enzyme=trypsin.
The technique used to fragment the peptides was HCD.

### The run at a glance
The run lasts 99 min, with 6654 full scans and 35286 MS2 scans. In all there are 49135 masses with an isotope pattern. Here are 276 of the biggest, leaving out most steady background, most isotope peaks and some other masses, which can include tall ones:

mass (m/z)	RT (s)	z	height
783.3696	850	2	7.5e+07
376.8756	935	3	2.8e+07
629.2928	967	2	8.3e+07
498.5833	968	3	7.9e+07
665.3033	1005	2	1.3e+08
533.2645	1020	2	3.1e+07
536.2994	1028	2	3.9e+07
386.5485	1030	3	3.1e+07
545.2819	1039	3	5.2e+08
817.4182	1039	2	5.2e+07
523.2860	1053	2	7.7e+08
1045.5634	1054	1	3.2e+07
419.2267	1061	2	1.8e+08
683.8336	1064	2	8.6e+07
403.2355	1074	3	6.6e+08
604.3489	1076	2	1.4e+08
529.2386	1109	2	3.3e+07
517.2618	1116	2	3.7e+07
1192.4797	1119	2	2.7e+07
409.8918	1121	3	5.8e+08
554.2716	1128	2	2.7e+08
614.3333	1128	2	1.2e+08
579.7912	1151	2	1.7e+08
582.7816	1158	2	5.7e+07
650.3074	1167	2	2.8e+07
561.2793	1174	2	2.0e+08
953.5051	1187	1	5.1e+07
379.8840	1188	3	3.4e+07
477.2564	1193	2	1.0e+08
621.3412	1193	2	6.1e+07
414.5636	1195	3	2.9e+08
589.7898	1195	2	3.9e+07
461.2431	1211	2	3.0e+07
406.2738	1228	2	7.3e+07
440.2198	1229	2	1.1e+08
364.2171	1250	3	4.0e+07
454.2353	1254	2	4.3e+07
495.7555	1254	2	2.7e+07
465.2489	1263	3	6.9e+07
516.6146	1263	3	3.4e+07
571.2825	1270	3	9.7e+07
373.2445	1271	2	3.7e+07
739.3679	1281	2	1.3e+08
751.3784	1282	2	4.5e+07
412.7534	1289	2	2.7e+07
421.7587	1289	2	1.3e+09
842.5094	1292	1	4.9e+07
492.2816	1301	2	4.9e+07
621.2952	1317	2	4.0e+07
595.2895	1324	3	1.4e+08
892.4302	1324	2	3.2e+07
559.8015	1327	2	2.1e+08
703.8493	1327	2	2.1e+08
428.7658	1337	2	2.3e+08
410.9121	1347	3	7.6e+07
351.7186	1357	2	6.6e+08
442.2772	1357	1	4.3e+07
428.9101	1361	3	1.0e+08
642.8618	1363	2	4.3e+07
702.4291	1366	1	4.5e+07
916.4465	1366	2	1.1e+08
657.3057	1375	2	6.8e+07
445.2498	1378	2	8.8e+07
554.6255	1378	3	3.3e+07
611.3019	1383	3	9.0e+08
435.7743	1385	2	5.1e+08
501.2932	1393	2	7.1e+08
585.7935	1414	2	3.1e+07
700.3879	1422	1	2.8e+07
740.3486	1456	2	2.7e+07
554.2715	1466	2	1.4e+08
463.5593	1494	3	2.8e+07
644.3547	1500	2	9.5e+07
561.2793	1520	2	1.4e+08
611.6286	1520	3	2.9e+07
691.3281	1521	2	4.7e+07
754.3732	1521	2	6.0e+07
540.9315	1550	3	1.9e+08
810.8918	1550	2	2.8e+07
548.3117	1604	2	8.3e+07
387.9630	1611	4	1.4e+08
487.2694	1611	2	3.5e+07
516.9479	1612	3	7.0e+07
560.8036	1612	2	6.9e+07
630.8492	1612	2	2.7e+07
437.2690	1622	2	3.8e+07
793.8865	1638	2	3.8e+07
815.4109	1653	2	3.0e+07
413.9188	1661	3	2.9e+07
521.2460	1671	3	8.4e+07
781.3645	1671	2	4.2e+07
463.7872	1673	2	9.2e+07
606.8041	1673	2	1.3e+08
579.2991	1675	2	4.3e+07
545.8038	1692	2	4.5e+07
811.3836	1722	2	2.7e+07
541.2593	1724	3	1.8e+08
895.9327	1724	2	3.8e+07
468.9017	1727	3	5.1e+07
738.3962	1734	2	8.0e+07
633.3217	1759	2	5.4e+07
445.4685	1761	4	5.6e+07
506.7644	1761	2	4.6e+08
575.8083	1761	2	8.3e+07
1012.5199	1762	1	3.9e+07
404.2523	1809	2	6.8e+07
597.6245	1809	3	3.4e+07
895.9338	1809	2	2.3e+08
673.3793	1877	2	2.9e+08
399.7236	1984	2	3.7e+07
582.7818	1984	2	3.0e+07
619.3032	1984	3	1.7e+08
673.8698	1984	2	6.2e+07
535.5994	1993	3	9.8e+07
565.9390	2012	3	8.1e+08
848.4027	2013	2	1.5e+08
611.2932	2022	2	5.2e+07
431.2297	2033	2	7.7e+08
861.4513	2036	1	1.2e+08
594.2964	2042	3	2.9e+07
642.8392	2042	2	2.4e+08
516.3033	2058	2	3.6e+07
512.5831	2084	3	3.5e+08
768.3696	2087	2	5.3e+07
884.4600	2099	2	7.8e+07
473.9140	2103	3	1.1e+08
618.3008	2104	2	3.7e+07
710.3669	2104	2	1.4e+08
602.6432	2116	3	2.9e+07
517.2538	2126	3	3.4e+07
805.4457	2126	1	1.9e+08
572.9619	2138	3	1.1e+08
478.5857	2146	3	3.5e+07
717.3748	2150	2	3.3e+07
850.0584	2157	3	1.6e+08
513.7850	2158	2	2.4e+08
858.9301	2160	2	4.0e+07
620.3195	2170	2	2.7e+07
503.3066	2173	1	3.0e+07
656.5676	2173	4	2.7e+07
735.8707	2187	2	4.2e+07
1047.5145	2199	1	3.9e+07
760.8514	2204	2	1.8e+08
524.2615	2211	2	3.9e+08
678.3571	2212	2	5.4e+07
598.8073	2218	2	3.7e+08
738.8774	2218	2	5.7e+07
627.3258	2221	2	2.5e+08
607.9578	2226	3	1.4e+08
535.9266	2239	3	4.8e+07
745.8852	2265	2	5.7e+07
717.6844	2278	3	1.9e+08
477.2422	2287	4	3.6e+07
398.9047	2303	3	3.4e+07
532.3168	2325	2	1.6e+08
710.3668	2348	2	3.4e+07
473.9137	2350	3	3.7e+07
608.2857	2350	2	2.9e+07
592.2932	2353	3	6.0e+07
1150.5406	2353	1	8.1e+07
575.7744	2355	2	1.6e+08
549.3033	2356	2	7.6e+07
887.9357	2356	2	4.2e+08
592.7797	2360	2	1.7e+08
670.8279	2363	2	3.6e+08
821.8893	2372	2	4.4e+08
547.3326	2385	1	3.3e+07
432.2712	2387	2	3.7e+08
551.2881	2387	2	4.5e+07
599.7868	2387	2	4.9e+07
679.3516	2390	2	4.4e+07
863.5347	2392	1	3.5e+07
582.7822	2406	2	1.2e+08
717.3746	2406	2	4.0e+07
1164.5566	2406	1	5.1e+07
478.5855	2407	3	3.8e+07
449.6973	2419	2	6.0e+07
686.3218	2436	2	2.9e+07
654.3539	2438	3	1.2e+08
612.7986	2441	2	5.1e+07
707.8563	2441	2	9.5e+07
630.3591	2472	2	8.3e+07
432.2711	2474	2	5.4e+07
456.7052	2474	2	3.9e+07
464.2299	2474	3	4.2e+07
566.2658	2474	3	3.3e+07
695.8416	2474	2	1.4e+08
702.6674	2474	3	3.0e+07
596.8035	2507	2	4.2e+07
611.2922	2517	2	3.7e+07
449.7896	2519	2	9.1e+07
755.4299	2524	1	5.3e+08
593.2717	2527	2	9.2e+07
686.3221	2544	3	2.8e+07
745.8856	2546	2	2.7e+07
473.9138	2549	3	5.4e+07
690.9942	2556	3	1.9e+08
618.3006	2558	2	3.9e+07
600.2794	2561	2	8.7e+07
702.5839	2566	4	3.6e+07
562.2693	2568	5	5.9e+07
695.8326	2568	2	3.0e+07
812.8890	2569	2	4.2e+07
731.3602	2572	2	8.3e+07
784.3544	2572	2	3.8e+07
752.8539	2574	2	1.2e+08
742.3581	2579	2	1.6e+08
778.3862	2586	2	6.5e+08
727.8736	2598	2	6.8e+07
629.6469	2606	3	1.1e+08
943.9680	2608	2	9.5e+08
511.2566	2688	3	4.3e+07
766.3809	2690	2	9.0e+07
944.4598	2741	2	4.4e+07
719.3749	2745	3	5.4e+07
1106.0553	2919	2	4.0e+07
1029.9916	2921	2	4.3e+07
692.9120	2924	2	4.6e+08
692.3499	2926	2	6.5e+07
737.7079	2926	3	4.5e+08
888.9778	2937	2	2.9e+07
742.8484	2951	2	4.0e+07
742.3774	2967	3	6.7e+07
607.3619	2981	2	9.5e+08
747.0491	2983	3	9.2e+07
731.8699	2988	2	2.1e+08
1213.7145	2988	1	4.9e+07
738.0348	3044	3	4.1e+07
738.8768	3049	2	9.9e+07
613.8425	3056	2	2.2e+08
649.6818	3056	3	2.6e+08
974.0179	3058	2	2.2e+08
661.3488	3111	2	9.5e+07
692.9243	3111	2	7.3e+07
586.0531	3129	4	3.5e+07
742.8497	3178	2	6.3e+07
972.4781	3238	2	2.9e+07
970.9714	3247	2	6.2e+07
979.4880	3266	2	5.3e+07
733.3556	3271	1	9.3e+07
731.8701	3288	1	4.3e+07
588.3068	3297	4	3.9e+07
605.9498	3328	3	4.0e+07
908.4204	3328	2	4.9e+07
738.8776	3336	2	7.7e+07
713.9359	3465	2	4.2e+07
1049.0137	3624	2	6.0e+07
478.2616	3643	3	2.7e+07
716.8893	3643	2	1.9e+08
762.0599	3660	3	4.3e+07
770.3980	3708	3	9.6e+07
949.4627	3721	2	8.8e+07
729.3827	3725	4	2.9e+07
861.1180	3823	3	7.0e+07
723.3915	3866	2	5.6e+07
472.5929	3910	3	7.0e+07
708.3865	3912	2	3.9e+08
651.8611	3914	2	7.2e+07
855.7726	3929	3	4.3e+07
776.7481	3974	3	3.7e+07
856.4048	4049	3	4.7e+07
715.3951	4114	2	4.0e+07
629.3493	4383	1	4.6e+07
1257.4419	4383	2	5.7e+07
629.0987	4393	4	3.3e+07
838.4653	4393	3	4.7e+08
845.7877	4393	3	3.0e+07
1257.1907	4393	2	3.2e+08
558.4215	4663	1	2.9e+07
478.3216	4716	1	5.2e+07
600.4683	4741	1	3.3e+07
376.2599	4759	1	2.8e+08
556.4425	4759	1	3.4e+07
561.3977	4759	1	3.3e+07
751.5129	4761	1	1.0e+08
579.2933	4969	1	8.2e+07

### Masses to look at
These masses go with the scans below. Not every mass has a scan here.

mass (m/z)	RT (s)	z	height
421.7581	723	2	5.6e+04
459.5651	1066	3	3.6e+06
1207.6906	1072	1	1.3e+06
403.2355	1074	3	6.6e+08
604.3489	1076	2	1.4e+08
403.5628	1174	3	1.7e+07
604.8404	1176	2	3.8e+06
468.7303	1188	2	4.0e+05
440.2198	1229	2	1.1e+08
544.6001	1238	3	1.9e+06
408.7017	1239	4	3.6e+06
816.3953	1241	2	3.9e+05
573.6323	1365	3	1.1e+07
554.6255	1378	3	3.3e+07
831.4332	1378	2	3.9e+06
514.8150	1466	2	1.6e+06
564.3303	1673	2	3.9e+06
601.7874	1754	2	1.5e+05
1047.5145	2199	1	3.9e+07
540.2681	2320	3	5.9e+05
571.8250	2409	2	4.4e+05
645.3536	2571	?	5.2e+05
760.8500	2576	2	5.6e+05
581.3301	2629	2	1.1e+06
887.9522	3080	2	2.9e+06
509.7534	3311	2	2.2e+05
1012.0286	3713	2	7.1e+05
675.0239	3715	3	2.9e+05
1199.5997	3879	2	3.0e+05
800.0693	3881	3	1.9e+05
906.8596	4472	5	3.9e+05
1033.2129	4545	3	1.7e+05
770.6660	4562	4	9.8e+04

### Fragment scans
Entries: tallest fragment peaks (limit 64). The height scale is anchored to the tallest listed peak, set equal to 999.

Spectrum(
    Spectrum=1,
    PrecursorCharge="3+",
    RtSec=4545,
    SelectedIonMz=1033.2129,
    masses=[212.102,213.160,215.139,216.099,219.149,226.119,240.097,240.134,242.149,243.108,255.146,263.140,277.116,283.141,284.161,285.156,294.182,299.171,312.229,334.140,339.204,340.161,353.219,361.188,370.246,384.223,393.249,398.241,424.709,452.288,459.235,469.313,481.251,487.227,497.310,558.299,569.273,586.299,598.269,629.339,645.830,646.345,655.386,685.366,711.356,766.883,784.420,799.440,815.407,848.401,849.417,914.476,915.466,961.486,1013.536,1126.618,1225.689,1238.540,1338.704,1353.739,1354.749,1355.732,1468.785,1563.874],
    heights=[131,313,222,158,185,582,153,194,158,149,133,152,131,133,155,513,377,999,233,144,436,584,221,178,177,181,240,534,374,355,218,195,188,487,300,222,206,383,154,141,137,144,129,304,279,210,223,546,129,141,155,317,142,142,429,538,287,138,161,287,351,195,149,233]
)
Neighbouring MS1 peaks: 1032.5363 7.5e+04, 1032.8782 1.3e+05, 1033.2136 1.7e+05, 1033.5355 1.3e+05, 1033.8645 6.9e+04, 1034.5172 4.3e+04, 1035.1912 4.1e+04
Proposed sequence: HAM(ox)EIIHLLTDQNPIQVIVDAVVNSGPR picked at isotope +2
Reliability: 60%
Competing matches: HAM(ox)EIIHLLTDQNPIQ(deam)VIVDAVVNSGPR picked at isotope +1 (30%)
Peak annotations, assuming the first: 255.146 is y2-NH3 | 312.229 is VIV internal | 339.204 is PIQ internal | 340.161 is QNP internal | 384.223 is AVVN internal | 424.709 is b7^2 | 481.251 is b8^2 | 598.269 is b5 | 629.339 is y6 | 645.830 is b11^2 | 711.356 is b6 | 766.883 is b13^2 | 799.440 is y8 | 815.407 is b14^2 | 848.401 is b7 | 914.476 is y9 | 961.486 is b8 | 1013.536 is y10 | 1126.618 is y11 | 1225.689 is y12 | 1353.739 is y13 | 1354.749 is y13 isotope | 1563.874 is y15

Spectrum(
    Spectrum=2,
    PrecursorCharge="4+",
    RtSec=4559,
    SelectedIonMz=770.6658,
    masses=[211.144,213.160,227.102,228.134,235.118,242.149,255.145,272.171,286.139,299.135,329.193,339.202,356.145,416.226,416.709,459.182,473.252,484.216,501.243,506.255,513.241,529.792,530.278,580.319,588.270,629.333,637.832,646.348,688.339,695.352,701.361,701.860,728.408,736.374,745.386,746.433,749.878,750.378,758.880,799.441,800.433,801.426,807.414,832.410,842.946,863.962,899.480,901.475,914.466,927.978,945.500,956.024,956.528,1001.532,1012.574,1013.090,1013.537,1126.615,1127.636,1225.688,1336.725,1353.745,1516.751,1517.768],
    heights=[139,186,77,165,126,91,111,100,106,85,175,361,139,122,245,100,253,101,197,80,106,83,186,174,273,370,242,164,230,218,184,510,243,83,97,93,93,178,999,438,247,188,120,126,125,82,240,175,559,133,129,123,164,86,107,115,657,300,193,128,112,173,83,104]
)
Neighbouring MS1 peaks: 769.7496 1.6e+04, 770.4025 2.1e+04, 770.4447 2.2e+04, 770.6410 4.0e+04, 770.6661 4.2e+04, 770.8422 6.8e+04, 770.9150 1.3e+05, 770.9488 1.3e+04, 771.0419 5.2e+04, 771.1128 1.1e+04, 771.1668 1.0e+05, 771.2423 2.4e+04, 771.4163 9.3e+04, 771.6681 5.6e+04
Proposed sequence: HAMEIIHLLTDQNPIQVIVDAVVNSGPR
Reliability: 99%
Peak annotations: 211.144 is PI internal | 213.160 is VI internal | 228.134 is QV internal | 242.149 is IQ internal | 255.145 is y2-NH3 | 272.171 is y2 | 286.139 is VDA internal | 329.193 is y3 | 339.202 is PIQ internal | 416.226 is y4 | 416.709 is b7^2 | 459.182 is TDQN internal | 473.252 is b8^2 | 506.255 is b13^3 | 513.241 is y5-NH3 | 529.792 is b9^2 | 580.319 is b10^2 | 629.333 is y6 | 637.832 is b11^2 | 695.352 is b6 | 701.860 is b12^2 | 728.408 is y7 | 749.878 is b13-H2O^2 | 750.378 is b13-NH3^2 | 758.880 is b13^2 | 799.441 is y8 | 807.414 is b14^2 | 832.410 is b7 | 914.466 is y9 | 927.978 is b16^2 | 945.500 is b8 | 1013.537 is y10 | 1126.615 is y11 | 1225.688 is y12 | 1336.725 is y13-NH3 | 1353.745 is y13 | 1516.751 is b13

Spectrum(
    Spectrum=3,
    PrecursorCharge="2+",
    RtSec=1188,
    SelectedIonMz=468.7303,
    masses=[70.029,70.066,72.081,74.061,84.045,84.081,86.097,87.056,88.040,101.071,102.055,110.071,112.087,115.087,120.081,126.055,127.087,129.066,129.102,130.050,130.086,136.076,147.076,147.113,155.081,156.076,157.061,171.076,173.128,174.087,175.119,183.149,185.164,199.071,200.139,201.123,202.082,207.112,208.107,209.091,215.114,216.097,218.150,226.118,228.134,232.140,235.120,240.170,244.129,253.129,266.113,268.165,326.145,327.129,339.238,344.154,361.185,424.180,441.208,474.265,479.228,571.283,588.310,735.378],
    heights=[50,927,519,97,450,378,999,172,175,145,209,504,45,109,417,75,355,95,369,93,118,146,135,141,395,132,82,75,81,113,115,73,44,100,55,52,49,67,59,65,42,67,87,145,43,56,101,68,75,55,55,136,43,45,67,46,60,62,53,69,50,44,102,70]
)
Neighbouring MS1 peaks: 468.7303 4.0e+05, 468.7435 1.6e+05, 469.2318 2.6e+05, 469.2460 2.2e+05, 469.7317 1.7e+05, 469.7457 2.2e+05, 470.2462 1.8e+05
Proposed sequence: NSFNLE(cam)R
Reliability: 30%
Competing matches: NSFNIE(cam)R (30%)
Peak annotations, assuming the first: 86.097 is imm(L/I) | 87.056 is a1 | 112.087 is imm(R-NH3) | 120.081 is imm(F) | 174.087 is a2 | 175.119 is y1 | 202.082 is b2 | 344.154 is y2-NH3 | 361.185 is y2 | 474.265 is y3 | 571.283 is y4-NH3 | 588.310 is y4 | 735.378 is y5

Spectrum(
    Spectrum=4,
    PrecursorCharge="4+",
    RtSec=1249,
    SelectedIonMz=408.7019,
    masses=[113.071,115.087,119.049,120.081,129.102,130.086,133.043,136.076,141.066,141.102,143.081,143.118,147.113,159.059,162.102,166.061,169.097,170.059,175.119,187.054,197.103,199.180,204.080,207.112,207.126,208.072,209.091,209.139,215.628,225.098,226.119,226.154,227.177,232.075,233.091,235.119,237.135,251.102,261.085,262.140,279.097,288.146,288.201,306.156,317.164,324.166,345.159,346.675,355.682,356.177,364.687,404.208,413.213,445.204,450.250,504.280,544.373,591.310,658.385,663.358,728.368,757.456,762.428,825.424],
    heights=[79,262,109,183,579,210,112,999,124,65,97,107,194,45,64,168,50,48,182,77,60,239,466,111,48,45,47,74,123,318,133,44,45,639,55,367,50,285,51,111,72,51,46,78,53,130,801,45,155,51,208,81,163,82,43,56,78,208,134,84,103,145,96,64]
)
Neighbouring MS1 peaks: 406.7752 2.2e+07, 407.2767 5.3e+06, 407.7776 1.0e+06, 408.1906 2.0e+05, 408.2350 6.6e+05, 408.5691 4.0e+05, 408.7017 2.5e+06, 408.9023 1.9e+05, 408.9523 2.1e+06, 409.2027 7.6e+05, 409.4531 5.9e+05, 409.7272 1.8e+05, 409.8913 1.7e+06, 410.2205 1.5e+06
Proposed sequence: C(cam)ALIDYAPHSNKDK
Reliability: 99%
Peak annotations: 129.102 is y1-H2O | 130.086 is y1-NH3 | 133.043 is a1 | 136.076 is imm(Y) | 141.102 is AP-CO internal | 147.113 is y1 | 169.097 is AP internal | 197.103 is HS-CO internal | 199.180 is LI-CO internal | 204.080 is a2 | 207.126 is PH-CO internal | 225.098 is HS internal | 227.177 is LI internal | 232.075 is b2 | 235.119 is PH internal | 251.102 is DY-CO internal | 262.140 is y2 | 279.097 is DY internal | 306.156 is APH internal | 317.164 is a3 | 345.159 is b3 | 355.682 is y6-H2O^2 | 356.177 is y6-NH3^2 | 364.687 is y6^2 | 404.208 is y7-H2O^2 | 413.213 is y7^2 | 445.204 is SNKD internal | 504.280 is y4 | 591.310 is y5 | 728.368 is y6 | 825.424 is y7

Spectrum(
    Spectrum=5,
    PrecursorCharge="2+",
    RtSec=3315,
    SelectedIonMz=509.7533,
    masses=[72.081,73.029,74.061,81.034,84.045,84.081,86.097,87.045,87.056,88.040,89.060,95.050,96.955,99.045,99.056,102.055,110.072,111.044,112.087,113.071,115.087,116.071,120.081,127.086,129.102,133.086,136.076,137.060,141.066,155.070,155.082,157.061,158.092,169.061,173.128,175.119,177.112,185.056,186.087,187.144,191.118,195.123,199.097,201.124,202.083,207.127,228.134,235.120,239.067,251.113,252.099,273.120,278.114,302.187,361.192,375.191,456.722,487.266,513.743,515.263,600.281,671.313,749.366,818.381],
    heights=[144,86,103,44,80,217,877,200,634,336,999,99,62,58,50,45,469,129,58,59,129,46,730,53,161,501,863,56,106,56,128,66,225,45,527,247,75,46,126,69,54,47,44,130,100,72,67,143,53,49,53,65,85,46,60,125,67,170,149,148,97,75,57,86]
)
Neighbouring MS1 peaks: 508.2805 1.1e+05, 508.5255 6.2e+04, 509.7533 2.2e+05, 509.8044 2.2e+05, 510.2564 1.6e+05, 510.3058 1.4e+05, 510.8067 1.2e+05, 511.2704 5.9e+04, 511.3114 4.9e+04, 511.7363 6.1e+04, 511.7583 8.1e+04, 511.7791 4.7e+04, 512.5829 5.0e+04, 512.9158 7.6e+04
Proposed sequence: SLFAYFDR
Reliability: 55%
Peak annotations: 86.097 is imm(L/I) | 88.040 is imm(D) | 112.087 is imm(R-NH3) | 120.081 is imm(F) | 136.076 is imm(Y) | 158.092 is y1-NH3 | 173.128 is a2 | 175.119 is y1 | 201.124 is b2 | 273.120 is y2-NH3 | 600.281 is y4 | 671.313 is y5 | 818.381 is y6

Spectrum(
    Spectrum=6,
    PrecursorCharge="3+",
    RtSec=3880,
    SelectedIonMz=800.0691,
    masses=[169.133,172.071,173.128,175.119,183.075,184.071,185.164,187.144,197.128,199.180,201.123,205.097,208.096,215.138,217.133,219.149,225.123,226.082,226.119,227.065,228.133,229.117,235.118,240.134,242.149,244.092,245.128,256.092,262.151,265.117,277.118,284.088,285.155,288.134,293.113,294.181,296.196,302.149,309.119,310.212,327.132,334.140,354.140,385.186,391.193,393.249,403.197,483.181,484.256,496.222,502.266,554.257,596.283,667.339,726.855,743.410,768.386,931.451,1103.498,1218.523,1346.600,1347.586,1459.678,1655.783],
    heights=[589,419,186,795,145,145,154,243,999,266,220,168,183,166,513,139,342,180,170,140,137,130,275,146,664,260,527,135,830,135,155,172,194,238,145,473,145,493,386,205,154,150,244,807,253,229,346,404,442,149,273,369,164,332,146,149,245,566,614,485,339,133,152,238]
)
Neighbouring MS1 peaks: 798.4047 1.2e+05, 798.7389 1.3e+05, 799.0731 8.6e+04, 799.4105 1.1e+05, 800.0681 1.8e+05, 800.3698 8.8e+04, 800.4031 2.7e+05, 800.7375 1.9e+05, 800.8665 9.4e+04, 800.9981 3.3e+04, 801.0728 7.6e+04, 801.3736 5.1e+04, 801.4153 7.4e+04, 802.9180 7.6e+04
Proposed sequence: LQPFGSLPVIQDGDYTLYESR
Reliability: 85%
Peak annotations: 175.119 is y1 | 225.123 is b2-NH3 | 242.149 is b2 | 262.151 is y2 | 302.149 is PFG internal | 310.212 is LPV internal | 391.193 is y3 | 502.266 is PFGSL internal | 554.257 is y4 | 667.339 is y5 | 743.410 is b7 | 768.386 is y6 | 931.451 is y7 | 1103.498 is y9 | 1218.523 is y10 | 1459.678 is y12 | 1655.783 is y14

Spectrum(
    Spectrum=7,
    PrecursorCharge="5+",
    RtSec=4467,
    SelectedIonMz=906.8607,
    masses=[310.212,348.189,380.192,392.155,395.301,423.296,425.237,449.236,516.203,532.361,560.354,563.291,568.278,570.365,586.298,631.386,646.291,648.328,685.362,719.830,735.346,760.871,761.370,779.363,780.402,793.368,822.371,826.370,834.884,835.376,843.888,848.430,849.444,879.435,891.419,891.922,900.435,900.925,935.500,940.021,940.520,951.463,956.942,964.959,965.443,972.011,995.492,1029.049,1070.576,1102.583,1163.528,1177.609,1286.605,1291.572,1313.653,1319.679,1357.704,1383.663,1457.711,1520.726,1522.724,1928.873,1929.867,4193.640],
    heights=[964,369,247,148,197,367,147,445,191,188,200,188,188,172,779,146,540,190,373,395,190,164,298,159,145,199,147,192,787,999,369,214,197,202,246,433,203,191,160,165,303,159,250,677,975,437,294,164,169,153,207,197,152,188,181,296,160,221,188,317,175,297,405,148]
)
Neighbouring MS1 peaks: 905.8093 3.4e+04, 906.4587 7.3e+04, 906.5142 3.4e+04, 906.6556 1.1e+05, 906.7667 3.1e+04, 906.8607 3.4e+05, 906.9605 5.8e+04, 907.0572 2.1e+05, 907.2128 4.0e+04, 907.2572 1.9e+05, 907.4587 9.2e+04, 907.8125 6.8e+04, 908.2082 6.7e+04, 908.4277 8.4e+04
Proposed sequence: DGQNTPHYHLQFFTLEPNSVFLPVLLHAAM(ox)VFYVHTGSGK picked at isotope +2
Reliability: 85%
Peak annotations: 310.212 is LPV internal | 348.189 is y4 | 423.296 is LPVL internal | 449.236 is y5 | 516.203 is b5 | 560.354 is PVLLH internal | 568.278 is y6-H2O | 586.298 is y6 | 646.291 is b11^2 | 648.328 is PHYHL internal | 685.362 is y7 | 719.830 is b12^2 | 760.871 is y14^2 | 761.370 is y14^2 isotope | 793.368 is b13^2 | 834.884 is b14-H2O^2 | 835.376 is b14-NH3^2 | 843.888 is b14^2 | 848.430 is y8 | 891.419 is b15-H2O^2 | 891.922 is b15-NH3^2 | 900.435 is b15^2 | 940.021 is y18-CH4SO^2 | 940.520 is y18-CH4SO^2 isotope | 964.959 is b16^2 | 972.011 is y18^2 | 995.492 is y9 | 1163.528 is b10 | 1177.609 is y11-CH4SO | 1291.572 is b11 | 1319.679 is y13-CH4SO | 1383.663 is y13 | 1520.726 is y14 | 1928.873 is b16 | 1929.867 is b16 isotope

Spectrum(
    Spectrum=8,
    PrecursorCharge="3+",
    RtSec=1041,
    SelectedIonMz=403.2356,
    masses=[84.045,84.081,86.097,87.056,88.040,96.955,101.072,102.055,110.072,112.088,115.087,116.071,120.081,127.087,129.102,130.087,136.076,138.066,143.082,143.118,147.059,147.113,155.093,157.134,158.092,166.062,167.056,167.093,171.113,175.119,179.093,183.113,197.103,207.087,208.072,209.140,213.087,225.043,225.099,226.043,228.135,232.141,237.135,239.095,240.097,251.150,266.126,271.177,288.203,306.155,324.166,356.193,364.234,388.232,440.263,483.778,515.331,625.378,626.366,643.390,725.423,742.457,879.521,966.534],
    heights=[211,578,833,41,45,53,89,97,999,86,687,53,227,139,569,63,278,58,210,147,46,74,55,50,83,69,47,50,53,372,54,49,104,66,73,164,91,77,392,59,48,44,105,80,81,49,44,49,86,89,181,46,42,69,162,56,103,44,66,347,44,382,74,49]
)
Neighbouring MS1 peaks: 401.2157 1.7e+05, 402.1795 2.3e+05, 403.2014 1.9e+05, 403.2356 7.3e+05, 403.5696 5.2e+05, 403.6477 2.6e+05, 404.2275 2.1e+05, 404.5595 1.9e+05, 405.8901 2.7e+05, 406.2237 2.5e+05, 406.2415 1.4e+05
Proposed sequence: AAVSHVQQVLR
Reliability: 99%
Peak annotations: 84.045 is imm(Q-NH3) | 86.097 is imm(L/I) | 101.072 is imm(Q) | 110.072 is imm(H) | 112.088 is imm(R-NH3) | 115.087 is a2 | 143.082 is b2 | 143.118 is AV-CO internal | 158.092 is y1-NH3 | 171.113 is AV internal | 175.119 is y1 | 197.103 is SH-CO internal | 207.087 is SH-H2O internal | 209.140 is HV-CO internal | 225.099 is SH internal | 228.135 is VQ internal | 237.135 is HV internal | 271.177 is y2-NH3 | 288.203 is y2 | 306.155 is VSH-H2O internal | 324.166 is VSH internal | 356.193 is VQQ internal | 440.263 is y7^2 | 483.778 is y8^2 | 515.331 is y4 | 626.366 is y5-NH3 | 643.390 is y5 | 742.457 is y6 | 879.521 is y7

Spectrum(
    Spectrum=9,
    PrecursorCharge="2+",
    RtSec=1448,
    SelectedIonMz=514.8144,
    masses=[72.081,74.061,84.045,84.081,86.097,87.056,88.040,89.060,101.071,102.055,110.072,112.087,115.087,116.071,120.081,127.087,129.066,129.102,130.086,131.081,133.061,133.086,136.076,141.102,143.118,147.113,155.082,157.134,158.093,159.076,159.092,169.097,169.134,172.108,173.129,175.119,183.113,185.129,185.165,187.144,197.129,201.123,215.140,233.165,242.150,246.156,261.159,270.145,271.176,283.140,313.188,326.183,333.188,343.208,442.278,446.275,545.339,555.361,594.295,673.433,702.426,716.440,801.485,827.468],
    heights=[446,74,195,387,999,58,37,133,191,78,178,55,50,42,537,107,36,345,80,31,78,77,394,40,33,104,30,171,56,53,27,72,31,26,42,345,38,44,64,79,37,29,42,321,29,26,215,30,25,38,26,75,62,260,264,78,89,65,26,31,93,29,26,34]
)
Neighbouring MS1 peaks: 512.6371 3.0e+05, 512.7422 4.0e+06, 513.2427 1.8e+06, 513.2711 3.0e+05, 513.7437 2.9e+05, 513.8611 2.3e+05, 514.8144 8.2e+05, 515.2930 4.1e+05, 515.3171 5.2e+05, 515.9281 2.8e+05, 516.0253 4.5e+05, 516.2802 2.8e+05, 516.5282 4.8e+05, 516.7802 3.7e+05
Proposed sequence: ALQK(carb)VLSAR
Reliability: 75%
Peak annotations: 72.081 is imm(V) | 84.045 is imm(Q-NH3) | 86.097 is imm(L/I) | 101.071 is imm(Q) | 112.087 is imm(R-NH3) | 157.134 is a2 | 158.093 is y1-NH3 | 175.119 is y1 | 185.129 is b2 | 246.156 is y2 | 313.188 is b3 | 333.188 is y3 | 446.275 is y4 | 545.339 is y5 | 716.440 is y6 | 827.468 is y7-NH3

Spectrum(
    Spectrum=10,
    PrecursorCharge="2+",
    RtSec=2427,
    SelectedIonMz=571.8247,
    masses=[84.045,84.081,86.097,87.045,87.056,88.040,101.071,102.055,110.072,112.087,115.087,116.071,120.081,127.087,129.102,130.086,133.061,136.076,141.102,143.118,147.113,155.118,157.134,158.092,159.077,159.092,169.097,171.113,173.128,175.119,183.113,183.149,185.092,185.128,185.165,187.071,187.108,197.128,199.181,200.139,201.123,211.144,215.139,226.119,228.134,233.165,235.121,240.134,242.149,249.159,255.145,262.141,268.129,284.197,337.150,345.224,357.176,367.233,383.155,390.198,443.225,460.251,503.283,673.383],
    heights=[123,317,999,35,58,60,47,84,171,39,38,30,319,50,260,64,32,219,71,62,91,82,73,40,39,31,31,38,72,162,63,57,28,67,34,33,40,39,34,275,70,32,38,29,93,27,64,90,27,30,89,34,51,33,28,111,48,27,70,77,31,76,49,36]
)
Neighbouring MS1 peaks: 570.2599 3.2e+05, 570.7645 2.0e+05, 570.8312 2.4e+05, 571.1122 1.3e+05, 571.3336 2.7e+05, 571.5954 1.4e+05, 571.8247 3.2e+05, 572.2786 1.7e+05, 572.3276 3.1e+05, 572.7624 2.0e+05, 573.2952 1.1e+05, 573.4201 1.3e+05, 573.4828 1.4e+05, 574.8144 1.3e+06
Proposed sequence: NIEIGIIGADK
Reliability: 99%
Peak annotations: 84.045 is imm(E-H2O) | 84.081 is imm(K-NH3) | 86.097 is imm(L/I) | 87.056 is a1 | 88.040 is imm(D) | 102.055 is imm(E) | 129.102 is y1-H2O | 130.086 is y1-NH3 | 147.113 is y1 | 200.139 is a2 | 228.134 is b2 | 242.149 is IGA internal | 262.141 is y2 | 284.197 is IGI internal | 357.176 is b3 | 390.198 is y4 | 503.283 is y5 | 673.383 is y7

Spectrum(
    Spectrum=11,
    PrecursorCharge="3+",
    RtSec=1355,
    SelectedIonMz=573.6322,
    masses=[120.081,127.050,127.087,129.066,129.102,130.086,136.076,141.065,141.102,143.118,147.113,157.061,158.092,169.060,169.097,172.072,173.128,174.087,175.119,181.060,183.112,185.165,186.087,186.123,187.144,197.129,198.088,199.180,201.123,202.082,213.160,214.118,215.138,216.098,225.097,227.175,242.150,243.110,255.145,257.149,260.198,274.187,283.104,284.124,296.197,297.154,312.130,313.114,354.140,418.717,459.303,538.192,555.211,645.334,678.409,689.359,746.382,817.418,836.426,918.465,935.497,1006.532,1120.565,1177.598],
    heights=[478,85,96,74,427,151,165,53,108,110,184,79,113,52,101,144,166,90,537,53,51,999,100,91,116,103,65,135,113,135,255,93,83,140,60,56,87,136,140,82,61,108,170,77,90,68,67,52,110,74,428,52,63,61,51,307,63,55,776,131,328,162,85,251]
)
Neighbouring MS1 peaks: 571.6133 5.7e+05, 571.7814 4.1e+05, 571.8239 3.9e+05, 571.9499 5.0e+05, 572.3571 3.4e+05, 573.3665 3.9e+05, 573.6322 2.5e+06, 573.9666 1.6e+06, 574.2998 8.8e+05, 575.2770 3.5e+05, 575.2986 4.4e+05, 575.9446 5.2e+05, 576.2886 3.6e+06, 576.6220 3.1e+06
Proposed sequence: IVNSQGNAVFDDK(cam)VR
Reliability: 70%
Peak annotations: 120.081 is imm(F) | 158.092 is y1-NH3 | 172.072 is GN internal | 174.087 is NS-CO internal | 175.119 is y1 | 185.165 is a2 | 186.087 is QG internal | 186.123 is VN-CO internal | 198.088 is SQ-H2O internal | 202.082 is NS internal | 213.160 is b2 | 214.118 is VN internal | 216.098 is SQ internal | 243.110 is GNA internal | 274.187 is y2 | 418.717 is y6^2 | 459.303 is y3 | 689.359 is y5 | 836.426 is y6 | 918.465 is y7-NH3 | 935.497 is y7 | 1006.532 is y8 | 1120.565 is y9 | 1177.598 is y10

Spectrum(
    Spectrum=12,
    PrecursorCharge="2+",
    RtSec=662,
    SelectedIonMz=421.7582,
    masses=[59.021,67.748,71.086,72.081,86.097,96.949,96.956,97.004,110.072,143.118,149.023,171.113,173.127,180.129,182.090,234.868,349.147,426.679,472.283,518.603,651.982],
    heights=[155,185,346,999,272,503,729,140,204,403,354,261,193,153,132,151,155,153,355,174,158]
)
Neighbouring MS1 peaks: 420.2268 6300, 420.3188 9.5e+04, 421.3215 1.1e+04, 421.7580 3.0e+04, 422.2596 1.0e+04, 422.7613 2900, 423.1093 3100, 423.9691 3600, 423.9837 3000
Proposed sequence: unassigned

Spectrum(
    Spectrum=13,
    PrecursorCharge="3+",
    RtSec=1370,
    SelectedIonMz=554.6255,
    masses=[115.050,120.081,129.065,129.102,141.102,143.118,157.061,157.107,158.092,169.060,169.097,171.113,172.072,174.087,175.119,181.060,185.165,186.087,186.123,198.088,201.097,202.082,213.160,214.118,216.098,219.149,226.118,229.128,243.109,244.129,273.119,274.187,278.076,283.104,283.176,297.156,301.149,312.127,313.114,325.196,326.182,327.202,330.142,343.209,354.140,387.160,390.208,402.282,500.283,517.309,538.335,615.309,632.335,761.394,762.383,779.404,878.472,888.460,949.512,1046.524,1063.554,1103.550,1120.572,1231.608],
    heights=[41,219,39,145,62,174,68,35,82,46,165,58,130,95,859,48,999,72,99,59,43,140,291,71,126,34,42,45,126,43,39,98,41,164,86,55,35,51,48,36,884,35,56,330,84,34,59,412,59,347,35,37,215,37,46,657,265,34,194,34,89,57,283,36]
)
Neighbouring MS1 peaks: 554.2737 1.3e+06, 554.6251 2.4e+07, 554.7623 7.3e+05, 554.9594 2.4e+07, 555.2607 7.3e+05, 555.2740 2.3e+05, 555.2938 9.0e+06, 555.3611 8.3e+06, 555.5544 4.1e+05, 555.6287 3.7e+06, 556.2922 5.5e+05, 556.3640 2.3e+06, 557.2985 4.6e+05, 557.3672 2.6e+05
Proposed sequence: IVNSQGNAVFDDKVR
Reliability: 99%
Peak annotations: 120.081 is imm(F) | 143.118 is AV-CO internal | 157.107 is y1-H2O | 158.092 is y1-NH3 | 171.113 is AV internal | 172.072 is GN internal | 174.087 is NS-CO internal | 175.119 is y1 | 185.165 is a2 | 186.087 is QG internal | 186.123 is VN-CO internal | 198.088 is SQ-H2O internal | 202.082 is NS internal | 213.160 is b2 | 214.118 is VN internal | 216.098 is SQ internal | 243.109 is GNA internal | 244.129 is DK internal | 273.119 is SQG internal | 274.187 is y2 | 301.149 is VNS internal | 312.127 is NSQ-H2O internal | 327.202 is b3 | 330.142 is NSQ internal | 387.160 is NSQG internal | 390.208 is y6^2 | 402.282 is y3 | 500.283 is y4-NH3 | 517.309 is y4 | 615.309 is y5-NH3 | 632.335 is y5 | 761.394 is y6-H2O | 762.383 is y6-NH3 | 779.404 is y6 | 878.472 is y7 | 949.512 is y8 | 1046.524 is y9-NH3 | 1063.554 is y9 | 1103.550 is y10-NH3 | 1120.572 is y10 | 1231.608 is y11-NH3

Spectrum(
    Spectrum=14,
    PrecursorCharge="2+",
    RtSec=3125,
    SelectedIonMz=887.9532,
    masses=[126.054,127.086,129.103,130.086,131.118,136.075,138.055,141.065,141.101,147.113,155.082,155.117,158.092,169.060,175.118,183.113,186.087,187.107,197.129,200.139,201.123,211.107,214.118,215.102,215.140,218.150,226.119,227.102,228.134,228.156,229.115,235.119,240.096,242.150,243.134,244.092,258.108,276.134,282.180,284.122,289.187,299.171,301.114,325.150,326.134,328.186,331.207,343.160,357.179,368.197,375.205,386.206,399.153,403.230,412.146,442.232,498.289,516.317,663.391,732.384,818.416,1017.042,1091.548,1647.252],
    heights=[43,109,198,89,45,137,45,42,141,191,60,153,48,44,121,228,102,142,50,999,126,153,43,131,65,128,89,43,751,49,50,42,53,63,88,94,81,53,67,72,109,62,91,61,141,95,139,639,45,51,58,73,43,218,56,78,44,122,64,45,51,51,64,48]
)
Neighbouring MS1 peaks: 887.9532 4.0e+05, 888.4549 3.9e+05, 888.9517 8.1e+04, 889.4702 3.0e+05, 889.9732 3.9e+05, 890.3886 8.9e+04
Proposed sequence: not identified

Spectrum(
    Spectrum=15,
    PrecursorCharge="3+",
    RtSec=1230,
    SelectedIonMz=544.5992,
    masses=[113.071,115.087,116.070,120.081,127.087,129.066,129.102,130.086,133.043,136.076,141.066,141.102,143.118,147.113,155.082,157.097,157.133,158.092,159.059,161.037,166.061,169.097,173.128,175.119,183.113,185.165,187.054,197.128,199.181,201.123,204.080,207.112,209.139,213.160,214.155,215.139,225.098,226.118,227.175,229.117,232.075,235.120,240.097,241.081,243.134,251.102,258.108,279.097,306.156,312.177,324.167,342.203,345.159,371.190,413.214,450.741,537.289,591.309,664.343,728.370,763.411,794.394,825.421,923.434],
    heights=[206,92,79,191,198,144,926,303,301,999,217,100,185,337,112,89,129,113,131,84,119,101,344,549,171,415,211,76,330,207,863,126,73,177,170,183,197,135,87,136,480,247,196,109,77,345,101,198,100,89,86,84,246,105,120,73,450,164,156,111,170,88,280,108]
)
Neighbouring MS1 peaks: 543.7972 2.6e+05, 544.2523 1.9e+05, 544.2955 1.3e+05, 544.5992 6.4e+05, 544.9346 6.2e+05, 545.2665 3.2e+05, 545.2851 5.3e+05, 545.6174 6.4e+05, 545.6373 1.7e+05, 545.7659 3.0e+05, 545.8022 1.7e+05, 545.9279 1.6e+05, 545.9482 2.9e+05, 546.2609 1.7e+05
The same neutral mass as scan 4, in a different charge state and at about the same time. Shared peaks include that scan's b2, b3, y1, y5, y6, y7 and y7^2.
Proposed sequence: C(cam)ALIDYAPHSNKDK
Reliability: 90%
Peak annotations: 129.102 is y1-H2O | 130.086 is y1-NH3 | 133.043 is a1 | 136.076 is imm(Y) | 147.113 is y1 | 204.080 is a2 | 232.075 is b2 | 306.156 is APH internal | 342.203 is LID internal | 345.159 is b3 | 413.214 is y7^2 | 591.309 is y5 | 728.370 is y6 | 825.421 is y7

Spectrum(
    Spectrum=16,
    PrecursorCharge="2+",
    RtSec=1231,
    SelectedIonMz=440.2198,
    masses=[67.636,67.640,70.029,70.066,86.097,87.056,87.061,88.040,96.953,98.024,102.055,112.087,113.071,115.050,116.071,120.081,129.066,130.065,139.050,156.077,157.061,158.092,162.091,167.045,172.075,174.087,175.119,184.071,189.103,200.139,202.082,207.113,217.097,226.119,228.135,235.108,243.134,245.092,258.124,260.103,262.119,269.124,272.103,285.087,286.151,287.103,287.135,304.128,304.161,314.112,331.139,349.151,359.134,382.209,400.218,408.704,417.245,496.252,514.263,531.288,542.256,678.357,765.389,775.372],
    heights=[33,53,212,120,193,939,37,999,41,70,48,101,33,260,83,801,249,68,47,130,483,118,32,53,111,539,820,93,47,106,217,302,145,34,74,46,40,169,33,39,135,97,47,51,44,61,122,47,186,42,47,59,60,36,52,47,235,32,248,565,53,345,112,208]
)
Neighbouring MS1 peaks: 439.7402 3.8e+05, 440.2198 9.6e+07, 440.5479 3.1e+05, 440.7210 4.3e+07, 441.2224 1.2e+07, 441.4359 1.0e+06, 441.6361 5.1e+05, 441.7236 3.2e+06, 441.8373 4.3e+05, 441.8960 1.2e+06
Proposed sequence: NSFNLER
Reliability: 50%
Competing matches: NSFNIER (50%)
Peak annotations, assuming the first: 86.097 is imm(L/I) | 87.056 is a1 | 102.055 is imm(E) | 112.087 is imm(R-NH3) | 120.081 is imm(F) | 158.092 is y1-NH3 | 174.087 is a2 | 175.119 is y1 | 184.071 is b2-H2O | 200.139 is NL-CO internal | 202.082 is b2 | 207.113 is SF-CO internal | 217.097 is SF-H2O internal | 228.135 is NL internal | 235.108 is SF internal | 243.134 is LE internal | 262.119 is FN internal | 286.151 is y2-H2O | 287.135 is y2-NH3 | 304.161 is y2 | 331.139 is b3-H2O | 349.151 is b3 | 400.218 is y3-NH3 | 417.245 is y3 | 514.263 is y4-NH3 | 531.288 is y4 | 678.357 is y5 | 765.389 is y6

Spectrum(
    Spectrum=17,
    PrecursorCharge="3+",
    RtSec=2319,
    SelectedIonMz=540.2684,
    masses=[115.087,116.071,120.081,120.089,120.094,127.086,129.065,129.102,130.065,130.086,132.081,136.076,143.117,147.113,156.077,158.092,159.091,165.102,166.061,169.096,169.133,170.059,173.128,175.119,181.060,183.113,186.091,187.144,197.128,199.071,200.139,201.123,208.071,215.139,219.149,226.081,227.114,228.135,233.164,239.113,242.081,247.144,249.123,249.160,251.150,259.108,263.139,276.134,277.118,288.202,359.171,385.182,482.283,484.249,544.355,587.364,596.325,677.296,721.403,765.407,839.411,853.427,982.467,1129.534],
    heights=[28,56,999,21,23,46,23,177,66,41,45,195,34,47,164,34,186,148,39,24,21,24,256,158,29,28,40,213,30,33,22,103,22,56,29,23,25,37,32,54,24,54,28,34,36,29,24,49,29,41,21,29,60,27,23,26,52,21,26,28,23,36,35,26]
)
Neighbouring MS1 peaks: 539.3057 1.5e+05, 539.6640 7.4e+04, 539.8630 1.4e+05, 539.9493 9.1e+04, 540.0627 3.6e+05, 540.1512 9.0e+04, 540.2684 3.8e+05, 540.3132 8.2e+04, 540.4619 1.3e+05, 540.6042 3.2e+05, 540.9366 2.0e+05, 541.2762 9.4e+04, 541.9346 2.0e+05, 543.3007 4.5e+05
Proposed sequence: FQTLFE(me)NENGHIR
Reliability: 45%
Competing matches: FQTLFENE(me)NGHIR (45%)
Peak annotations, assuming the first: 120.081 is imm(F) | 158.092 is y1-NH3 | 175.119 is y1 | 259.108 is b2-NH3 | 276.134 is b2 | 288.202 is y2 | 359.171 is b3-H2O | 482.283 is y4 | 596.325 is y5 | 839.411 is y7 | 982.467 is y8 | 1129.534 is y9

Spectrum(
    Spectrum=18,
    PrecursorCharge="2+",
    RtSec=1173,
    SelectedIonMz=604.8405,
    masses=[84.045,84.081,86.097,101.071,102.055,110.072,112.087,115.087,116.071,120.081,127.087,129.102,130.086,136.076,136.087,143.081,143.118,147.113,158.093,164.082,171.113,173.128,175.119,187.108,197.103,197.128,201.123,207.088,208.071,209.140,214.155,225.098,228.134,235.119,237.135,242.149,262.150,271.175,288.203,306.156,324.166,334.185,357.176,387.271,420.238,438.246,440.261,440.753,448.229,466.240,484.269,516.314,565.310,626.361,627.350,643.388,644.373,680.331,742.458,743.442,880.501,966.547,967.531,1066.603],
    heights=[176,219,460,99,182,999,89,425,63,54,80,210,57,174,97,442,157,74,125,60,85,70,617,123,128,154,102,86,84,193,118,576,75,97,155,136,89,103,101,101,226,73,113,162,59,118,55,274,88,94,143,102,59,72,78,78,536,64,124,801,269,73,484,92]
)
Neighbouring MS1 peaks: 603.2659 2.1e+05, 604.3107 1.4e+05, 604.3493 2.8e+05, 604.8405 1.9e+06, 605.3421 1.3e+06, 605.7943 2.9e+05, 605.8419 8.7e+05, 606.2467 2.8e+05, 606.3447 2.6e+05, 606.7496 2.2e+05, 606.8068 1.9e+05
Compared with scan 8, the neutral mass is about 0.98 Da heavier. Recurring here: scan 8's b2, y1 and y2. Moved by the same mass, divided by the ion's charge: scan 8's y4 to 516.314, y5 to 644.373, y6 to 743.442, y7 to 880.501, y7^2 to 440.753.
Proposed sequence: AAVSHVQQ(deam)VLR
Reliability: 98%
Peak annotations: 84.045 is imm(Q-NH3) | 86.097 is imm(L/I) | 101.071 is imm(Q) | 110.072 is imm(H) | 112.087 is imm(R-NH3) | 115.087 is a2 | 143.081 is b2 | 143.118 is AV-CO internal | 158.093 is y1-NH3 | 171.113 is AV internal | 175.119 is y1 | 187.108 is VS internal | 197.103 is SH-CO internal | 207.088 is SH-H2O internal | 209.140 is HV-CO internal | 214.155 is a3 | 225.098 is SH internal | 228.134 is VQ internal | 237.135 is HV internal | 242.149 is b3 | 271.175 is y2-NH3 | 288.203 is y2 | 306.156 is VSH-H2O internal | 324.166 is VSH internal | 357.176 is VQQ(deam) internal | 387.271 is y3 | 438.246 is a5 | 440.753 is y7^2 | 448.229 is b5-H2O | 466.240 is b5 | 484.269 is y8^2 | 516.314 is y4 | 565.310 is b6 | 627.350 is y5-NH3 | 644.373 is y5 | 743.442 is y6 | 880.501 is y7 | 967.531 is y8 | 1066.603 is y9

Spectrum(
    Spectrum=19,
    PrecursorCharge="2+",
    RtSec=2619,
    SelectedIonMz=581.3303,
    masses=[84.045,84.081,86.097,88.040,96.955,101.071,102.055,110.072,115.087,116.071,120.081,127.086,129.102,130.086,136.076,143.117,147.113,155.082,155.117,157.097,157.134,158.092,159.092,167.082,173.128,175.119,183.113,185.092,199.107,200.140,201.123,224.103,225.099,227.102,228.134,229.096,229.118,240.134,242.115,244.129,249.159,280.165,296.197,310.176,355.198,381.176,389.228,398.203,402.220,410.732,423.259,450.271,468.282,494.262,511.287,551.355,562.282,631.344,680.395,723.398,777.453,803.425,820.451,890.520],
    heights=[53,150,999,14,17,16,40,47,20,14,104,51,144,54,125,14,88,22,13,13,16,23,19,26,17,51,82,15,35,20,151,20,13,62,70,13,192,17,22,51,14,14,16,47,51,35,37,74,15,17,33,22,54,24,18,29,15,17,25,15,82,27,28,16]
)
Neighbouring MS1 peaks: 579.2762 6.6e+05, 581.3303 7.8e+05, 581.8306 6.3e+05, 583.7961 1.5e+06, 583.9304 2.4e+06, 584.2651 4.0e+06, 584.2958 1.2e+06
Proposed sequence: IDLPEK(carb)LYK
Reliability: 60%
Competing matches: (carb)-IDLPEKLYK (15%)
Peak annotations, assuming the first: 84.045 is imm(E-H2O) | 84.081 is imm(K-NH3) | 86.097 is imm(L/I) | 88.040 is imm(D) | 102.055 is imm(E) | 129.102 is y1-H2O | 130.086 is y1-NH3 | 136.076 is imm(Y) | 147.113 is y1 | 199.107 is PE-CO internal | 201.123 is a2 | 227.102 is PE internal | 229.118 is b2 | 310.176 is y2 | 398.203 is PEK(carb) internal | 402.220 is y6-NH3^2 | 410.732 is y6^2 | 423.259 is y3 | 511.287 is LPEK(carb) internal | 723.398 is y5 | 803.425 is y6-NH3 | 820.451 is y6

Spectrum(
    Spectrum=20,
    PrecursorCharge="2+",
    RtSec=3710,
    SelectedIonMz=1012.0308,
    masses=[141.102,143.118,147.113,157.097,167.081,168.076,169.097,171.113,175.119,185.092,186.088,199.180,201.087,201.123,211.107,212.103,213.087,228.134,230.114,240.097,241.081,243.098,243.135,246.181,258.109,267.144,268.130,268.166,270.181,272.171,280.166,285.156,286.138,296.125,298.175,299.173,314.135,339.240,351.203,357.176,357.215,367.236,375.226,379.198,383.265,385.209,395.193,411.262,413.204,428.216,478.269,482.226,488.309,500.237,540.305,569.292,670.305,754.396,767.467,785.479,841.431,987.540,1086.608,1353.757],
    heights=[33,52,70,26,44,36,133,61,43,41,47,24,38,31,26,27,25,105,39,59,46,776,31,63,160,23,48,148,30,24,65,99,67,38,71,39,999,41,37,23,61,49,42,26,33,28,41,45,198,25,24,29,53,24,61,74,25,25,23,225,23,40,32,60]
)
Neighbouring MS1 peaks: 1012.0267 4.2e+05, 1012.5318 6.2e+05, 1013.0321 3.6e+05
Proposed sequence: (ac)-AEAVQEPAVVSDPSLIEVK
Reliability: 99%
Peak annotations: 141.102 is PA-CO internal | 143.118 is AV-CO internal | 147.113 is y1 | 157.097 is PS-CO internal | 167.081 is PS-H2O internal | 169.097 is PA internal | 171.113 is AV internal | 185.092 is PS internal | 201.087 is EA internal | 201.123 is SL internal | 213.087 is DP internal | 228.134 is VQ internal | 230.114 is QE-CO internal | 240.097 is QE-H2O internal | 243.098 is b2 | 243.135 is IE internal | 246.181 is y2 | 258.109 is QE internal | 268.166 is PAV internal | 270.181 is AVV internal | 280.166 is PSL-H2O internal | 286.138 is a3 | 296.125 is b3-H2O | 298.175 is PSL internal | 299.173 is AVQ internal | 314.135 is b3 | 357.176 is VQE internal | 357.215 is y3-H2O | 367.236 is PAVV internal | 375.226 is y3 | 385.209 is a4 | 395.193 is b4-H2O | 411.262 is PSLI internal | 413.204 is b4 | 428.216 is EAVQ internal | 488.309 is y4 | 540.305 is PSLIE internal | 569.292 is PAVVSD internal | 670.305 is b6 | 767.467 is y7-H2O | 785.479 is y7 | 987.540 is y9 | 1086.608 is y10 | 1353.757 is y13

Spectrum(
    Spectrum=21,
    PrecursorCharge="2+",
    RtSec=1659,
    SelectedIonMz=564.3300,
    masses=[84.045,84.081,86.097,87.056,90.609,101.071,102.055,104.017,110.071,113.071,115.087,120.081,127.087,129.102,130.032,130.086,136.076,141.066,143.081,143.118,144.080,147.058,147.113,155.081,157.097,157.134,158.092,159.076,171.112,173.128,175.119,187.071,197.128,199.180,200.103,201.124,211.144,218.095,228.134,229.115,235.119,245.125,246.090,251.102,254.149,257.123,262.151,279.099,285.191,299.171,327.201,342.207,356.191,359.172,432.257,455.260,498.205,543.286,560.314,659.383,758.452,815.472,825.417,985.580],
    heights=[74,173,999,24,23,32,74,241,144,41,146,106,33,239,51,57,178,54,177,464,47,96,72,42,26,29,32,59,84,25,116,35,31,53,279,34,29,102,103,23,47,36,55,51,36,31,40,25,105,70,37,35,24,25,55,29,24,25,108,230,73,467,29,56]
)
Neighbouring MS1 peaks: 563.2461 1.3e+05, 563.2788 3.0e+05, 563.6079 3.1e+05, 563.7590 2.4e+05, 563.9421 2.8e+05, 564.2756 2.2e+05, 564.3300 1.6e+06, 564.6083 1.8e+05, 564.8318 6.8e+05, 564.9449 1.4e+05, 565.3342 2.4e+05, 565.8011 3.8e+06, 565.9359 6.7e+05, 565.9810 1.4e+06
Proposed sequence: AAGIGVVQAVSR
Reliability: 99%
Peak annotations: 84.045 is imm(Q-NH3) | 86.097 is imm(L/I) | 101.071 is imm(Q) | 115.087 is a2 | 129.102 is GV-CO internal | 143.081 is b2 | 143.118 is GI-CO internal | 157.097 is GV internal | 158.092 is y1-NH3 | 171.112 is GI internal | 175.119 is y1 | 200.103 is b3 | 228.134 is VQ internal | 245.125 is y2-NH3 | 262.151 is y2 | 299.171 is VQA internal | 327.201 is VVQ internal | 432.257 is y4 | 543.286 is y5-NH3 | 560.314 is y5 | 659.383 is y6 | 758.452 is y7 | 815.472 is y8 | 985.580 is y10

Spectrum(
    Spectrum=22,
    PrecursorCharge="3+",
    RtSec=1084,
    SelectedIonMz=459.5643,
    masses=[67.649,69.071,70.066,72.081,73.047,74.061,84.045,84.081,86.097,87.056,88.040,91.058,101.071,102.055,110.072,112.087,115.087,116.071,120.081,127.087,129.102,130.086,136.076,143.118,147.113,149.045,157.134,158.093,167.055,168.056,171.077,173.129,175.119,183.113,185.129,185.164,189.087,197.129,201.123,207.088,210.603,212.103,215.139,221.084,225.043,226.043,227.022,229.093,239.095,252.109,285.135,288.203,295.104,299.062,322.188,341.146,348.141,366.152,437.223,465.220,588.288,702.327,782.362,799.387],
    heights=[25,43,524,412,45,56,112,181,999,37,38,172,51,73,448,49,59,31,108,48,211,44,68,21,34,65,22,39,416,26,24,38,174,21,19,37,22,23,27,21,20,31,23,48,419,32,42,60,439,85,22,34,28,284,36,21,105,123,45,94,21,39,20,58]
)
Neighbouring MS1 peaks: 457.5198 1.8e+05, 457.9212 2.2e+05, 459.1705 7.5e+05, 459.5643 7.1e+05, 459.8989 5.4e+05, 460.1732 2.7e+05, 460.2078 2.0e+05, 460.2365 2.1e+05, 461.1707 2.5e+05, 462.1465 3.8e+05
Proposed sequence: HNNVIPNEHFR
Reliability: 99%
Peak annotations: 70.066 is imm(P) | 72.081 is imm(V) | 84.045 is imm(E-H2O) | 86.097 is imm(L/I) | 87.056 is imm(N) | 102.055 is imm(E) | 110.072 is imm(H) | 112.087 is imm(R-NH3) | 120.081 is imm(F) | 158.093 is y1-NH3 | 175.119 is y1 | 212.103 is PN internal | 229.093 is NN internal | 252.109 is b2 | 285.135 is HF internal | 322.188 is y2 | 341.146 is PNE internal | 348.141 is b3-H2O | 366.152 is b3 | 437.223 is a4 | 465.220 is b4 | 588.288 is y4 | 702.327 is y5 | 782.362 is y6-NH3 | 799.387 is y6

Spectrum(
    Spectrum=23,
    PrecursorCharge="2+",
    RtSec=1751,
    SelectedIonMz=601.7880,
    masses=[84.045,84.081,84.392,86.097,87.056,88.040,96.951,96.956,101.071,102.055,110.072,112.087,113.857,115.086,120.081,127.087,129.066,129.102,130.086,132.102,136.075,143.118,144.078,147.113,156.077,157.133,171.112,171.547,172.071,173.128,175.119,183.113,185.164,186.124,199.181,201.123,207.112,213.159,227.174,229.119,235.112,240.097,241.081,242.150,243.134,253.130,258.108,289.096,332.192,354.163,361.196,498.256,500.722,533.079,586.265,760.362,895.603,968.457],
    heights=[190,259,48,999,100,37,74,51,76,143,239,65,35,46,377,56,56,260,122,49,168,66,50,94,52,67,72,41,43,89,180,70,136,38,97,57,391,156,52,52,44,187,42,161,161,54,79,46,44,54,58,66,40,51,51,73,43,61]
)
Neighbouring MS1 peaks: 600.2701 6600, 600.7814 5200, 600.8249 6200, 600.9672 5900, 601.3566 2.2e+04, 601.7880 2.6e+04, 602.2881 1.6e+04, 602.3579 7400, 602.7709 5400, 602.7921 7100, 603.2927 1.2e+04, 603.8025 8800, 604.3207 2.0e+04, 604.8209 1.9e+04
Proposed sequence: SFENLNHWR
Reliability: 30%
Peak annotations: 84.045 is imm(E-H2O) | 86.097 is imm(L/I) | 87.056 is imm(N) | 102.055 is imm(E) | 110.072 is imm(H) | 112.087 is imm(R-NH3) | 120.081 is imm(F) | 175.119 is y1 | 207.112 is a2 | 235.112 is b2 | 361.196 is y2 | 498.256 is y3 | 968.457 is y7

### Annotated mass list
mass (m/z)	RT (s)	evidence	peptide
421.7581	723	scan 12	unlabelled
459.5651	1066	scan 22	HNNVIPNEHFR
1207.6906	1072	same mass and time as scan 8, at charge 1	AAVSHVQQVLR
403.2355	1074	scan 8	AAVSHVQQVLR
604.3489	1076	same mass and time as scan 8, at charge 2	AAVSHVQQVLR
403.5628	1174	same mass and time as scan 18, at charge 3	AAVSHVQQ(deam)VLR
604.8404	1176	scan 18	AAVSHVQQ(deam)VLR
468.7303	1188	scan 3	NSFNLE(cam)R (only a guess)
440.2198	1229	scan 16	NSFNLER (I or L uncertain)
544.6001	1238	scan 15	C(cam)ALIDYAPHSNKDK
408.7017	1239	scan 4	C(cam)ALIDYAPHSNKDK
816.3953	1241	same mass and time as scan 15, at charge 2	C(cam)ALIDYAPHSNKDK
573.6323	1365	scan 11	IVNSQGNAVFDDK(cam)VR (uncertain)
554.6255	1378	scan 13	IVNSQGNAVFDDKVR
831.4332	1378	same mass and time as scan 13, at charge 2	IVNSQGNAVFDDKVR
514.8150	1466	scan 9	ALQK(carb)VLSAR (uncertain)
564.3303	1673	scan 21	AAGIGVVQAVSR
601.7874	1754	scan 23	SFENLNHWR (only a guess)
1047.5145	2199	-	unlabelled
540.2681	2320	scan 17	FQTLFE(me)NENGHIR (site uncertain)
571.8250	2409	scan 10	NIEIGIIGADK
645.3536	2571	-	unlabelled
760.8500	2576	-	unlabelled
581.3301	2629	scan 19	IDLPEK(carb)LYK (uncertain)
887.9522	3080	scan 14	unlabelled
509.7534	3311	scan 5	SLFAYFDR (uncertain)
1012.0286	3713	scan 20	(ac)-AEAVQEPAVVSDPSLIEVK
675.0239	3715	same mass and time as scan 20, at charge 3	(ac)-AEAVQEPAVVSDPSLIEVK
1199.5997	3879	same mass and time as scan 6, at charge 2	LQPFGSLPVIQDGDYTLYESR
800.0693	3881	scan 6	LQPFGSLPVIQDGDYTLYESR
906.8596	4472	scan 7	DGQNTPHYHLQFFTLEPNSVFLPVLLHAAM(ox)VFYVHTGSGK picked at isotope +2
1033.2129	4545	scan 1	HAM(ox)EIIHLLTDQNPIQVIVDAVVNSGPR picked at isotope +2 (uncertain)
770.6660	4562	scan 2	HAMEIIHLLTDQNPIQVIVDAVVNSGPR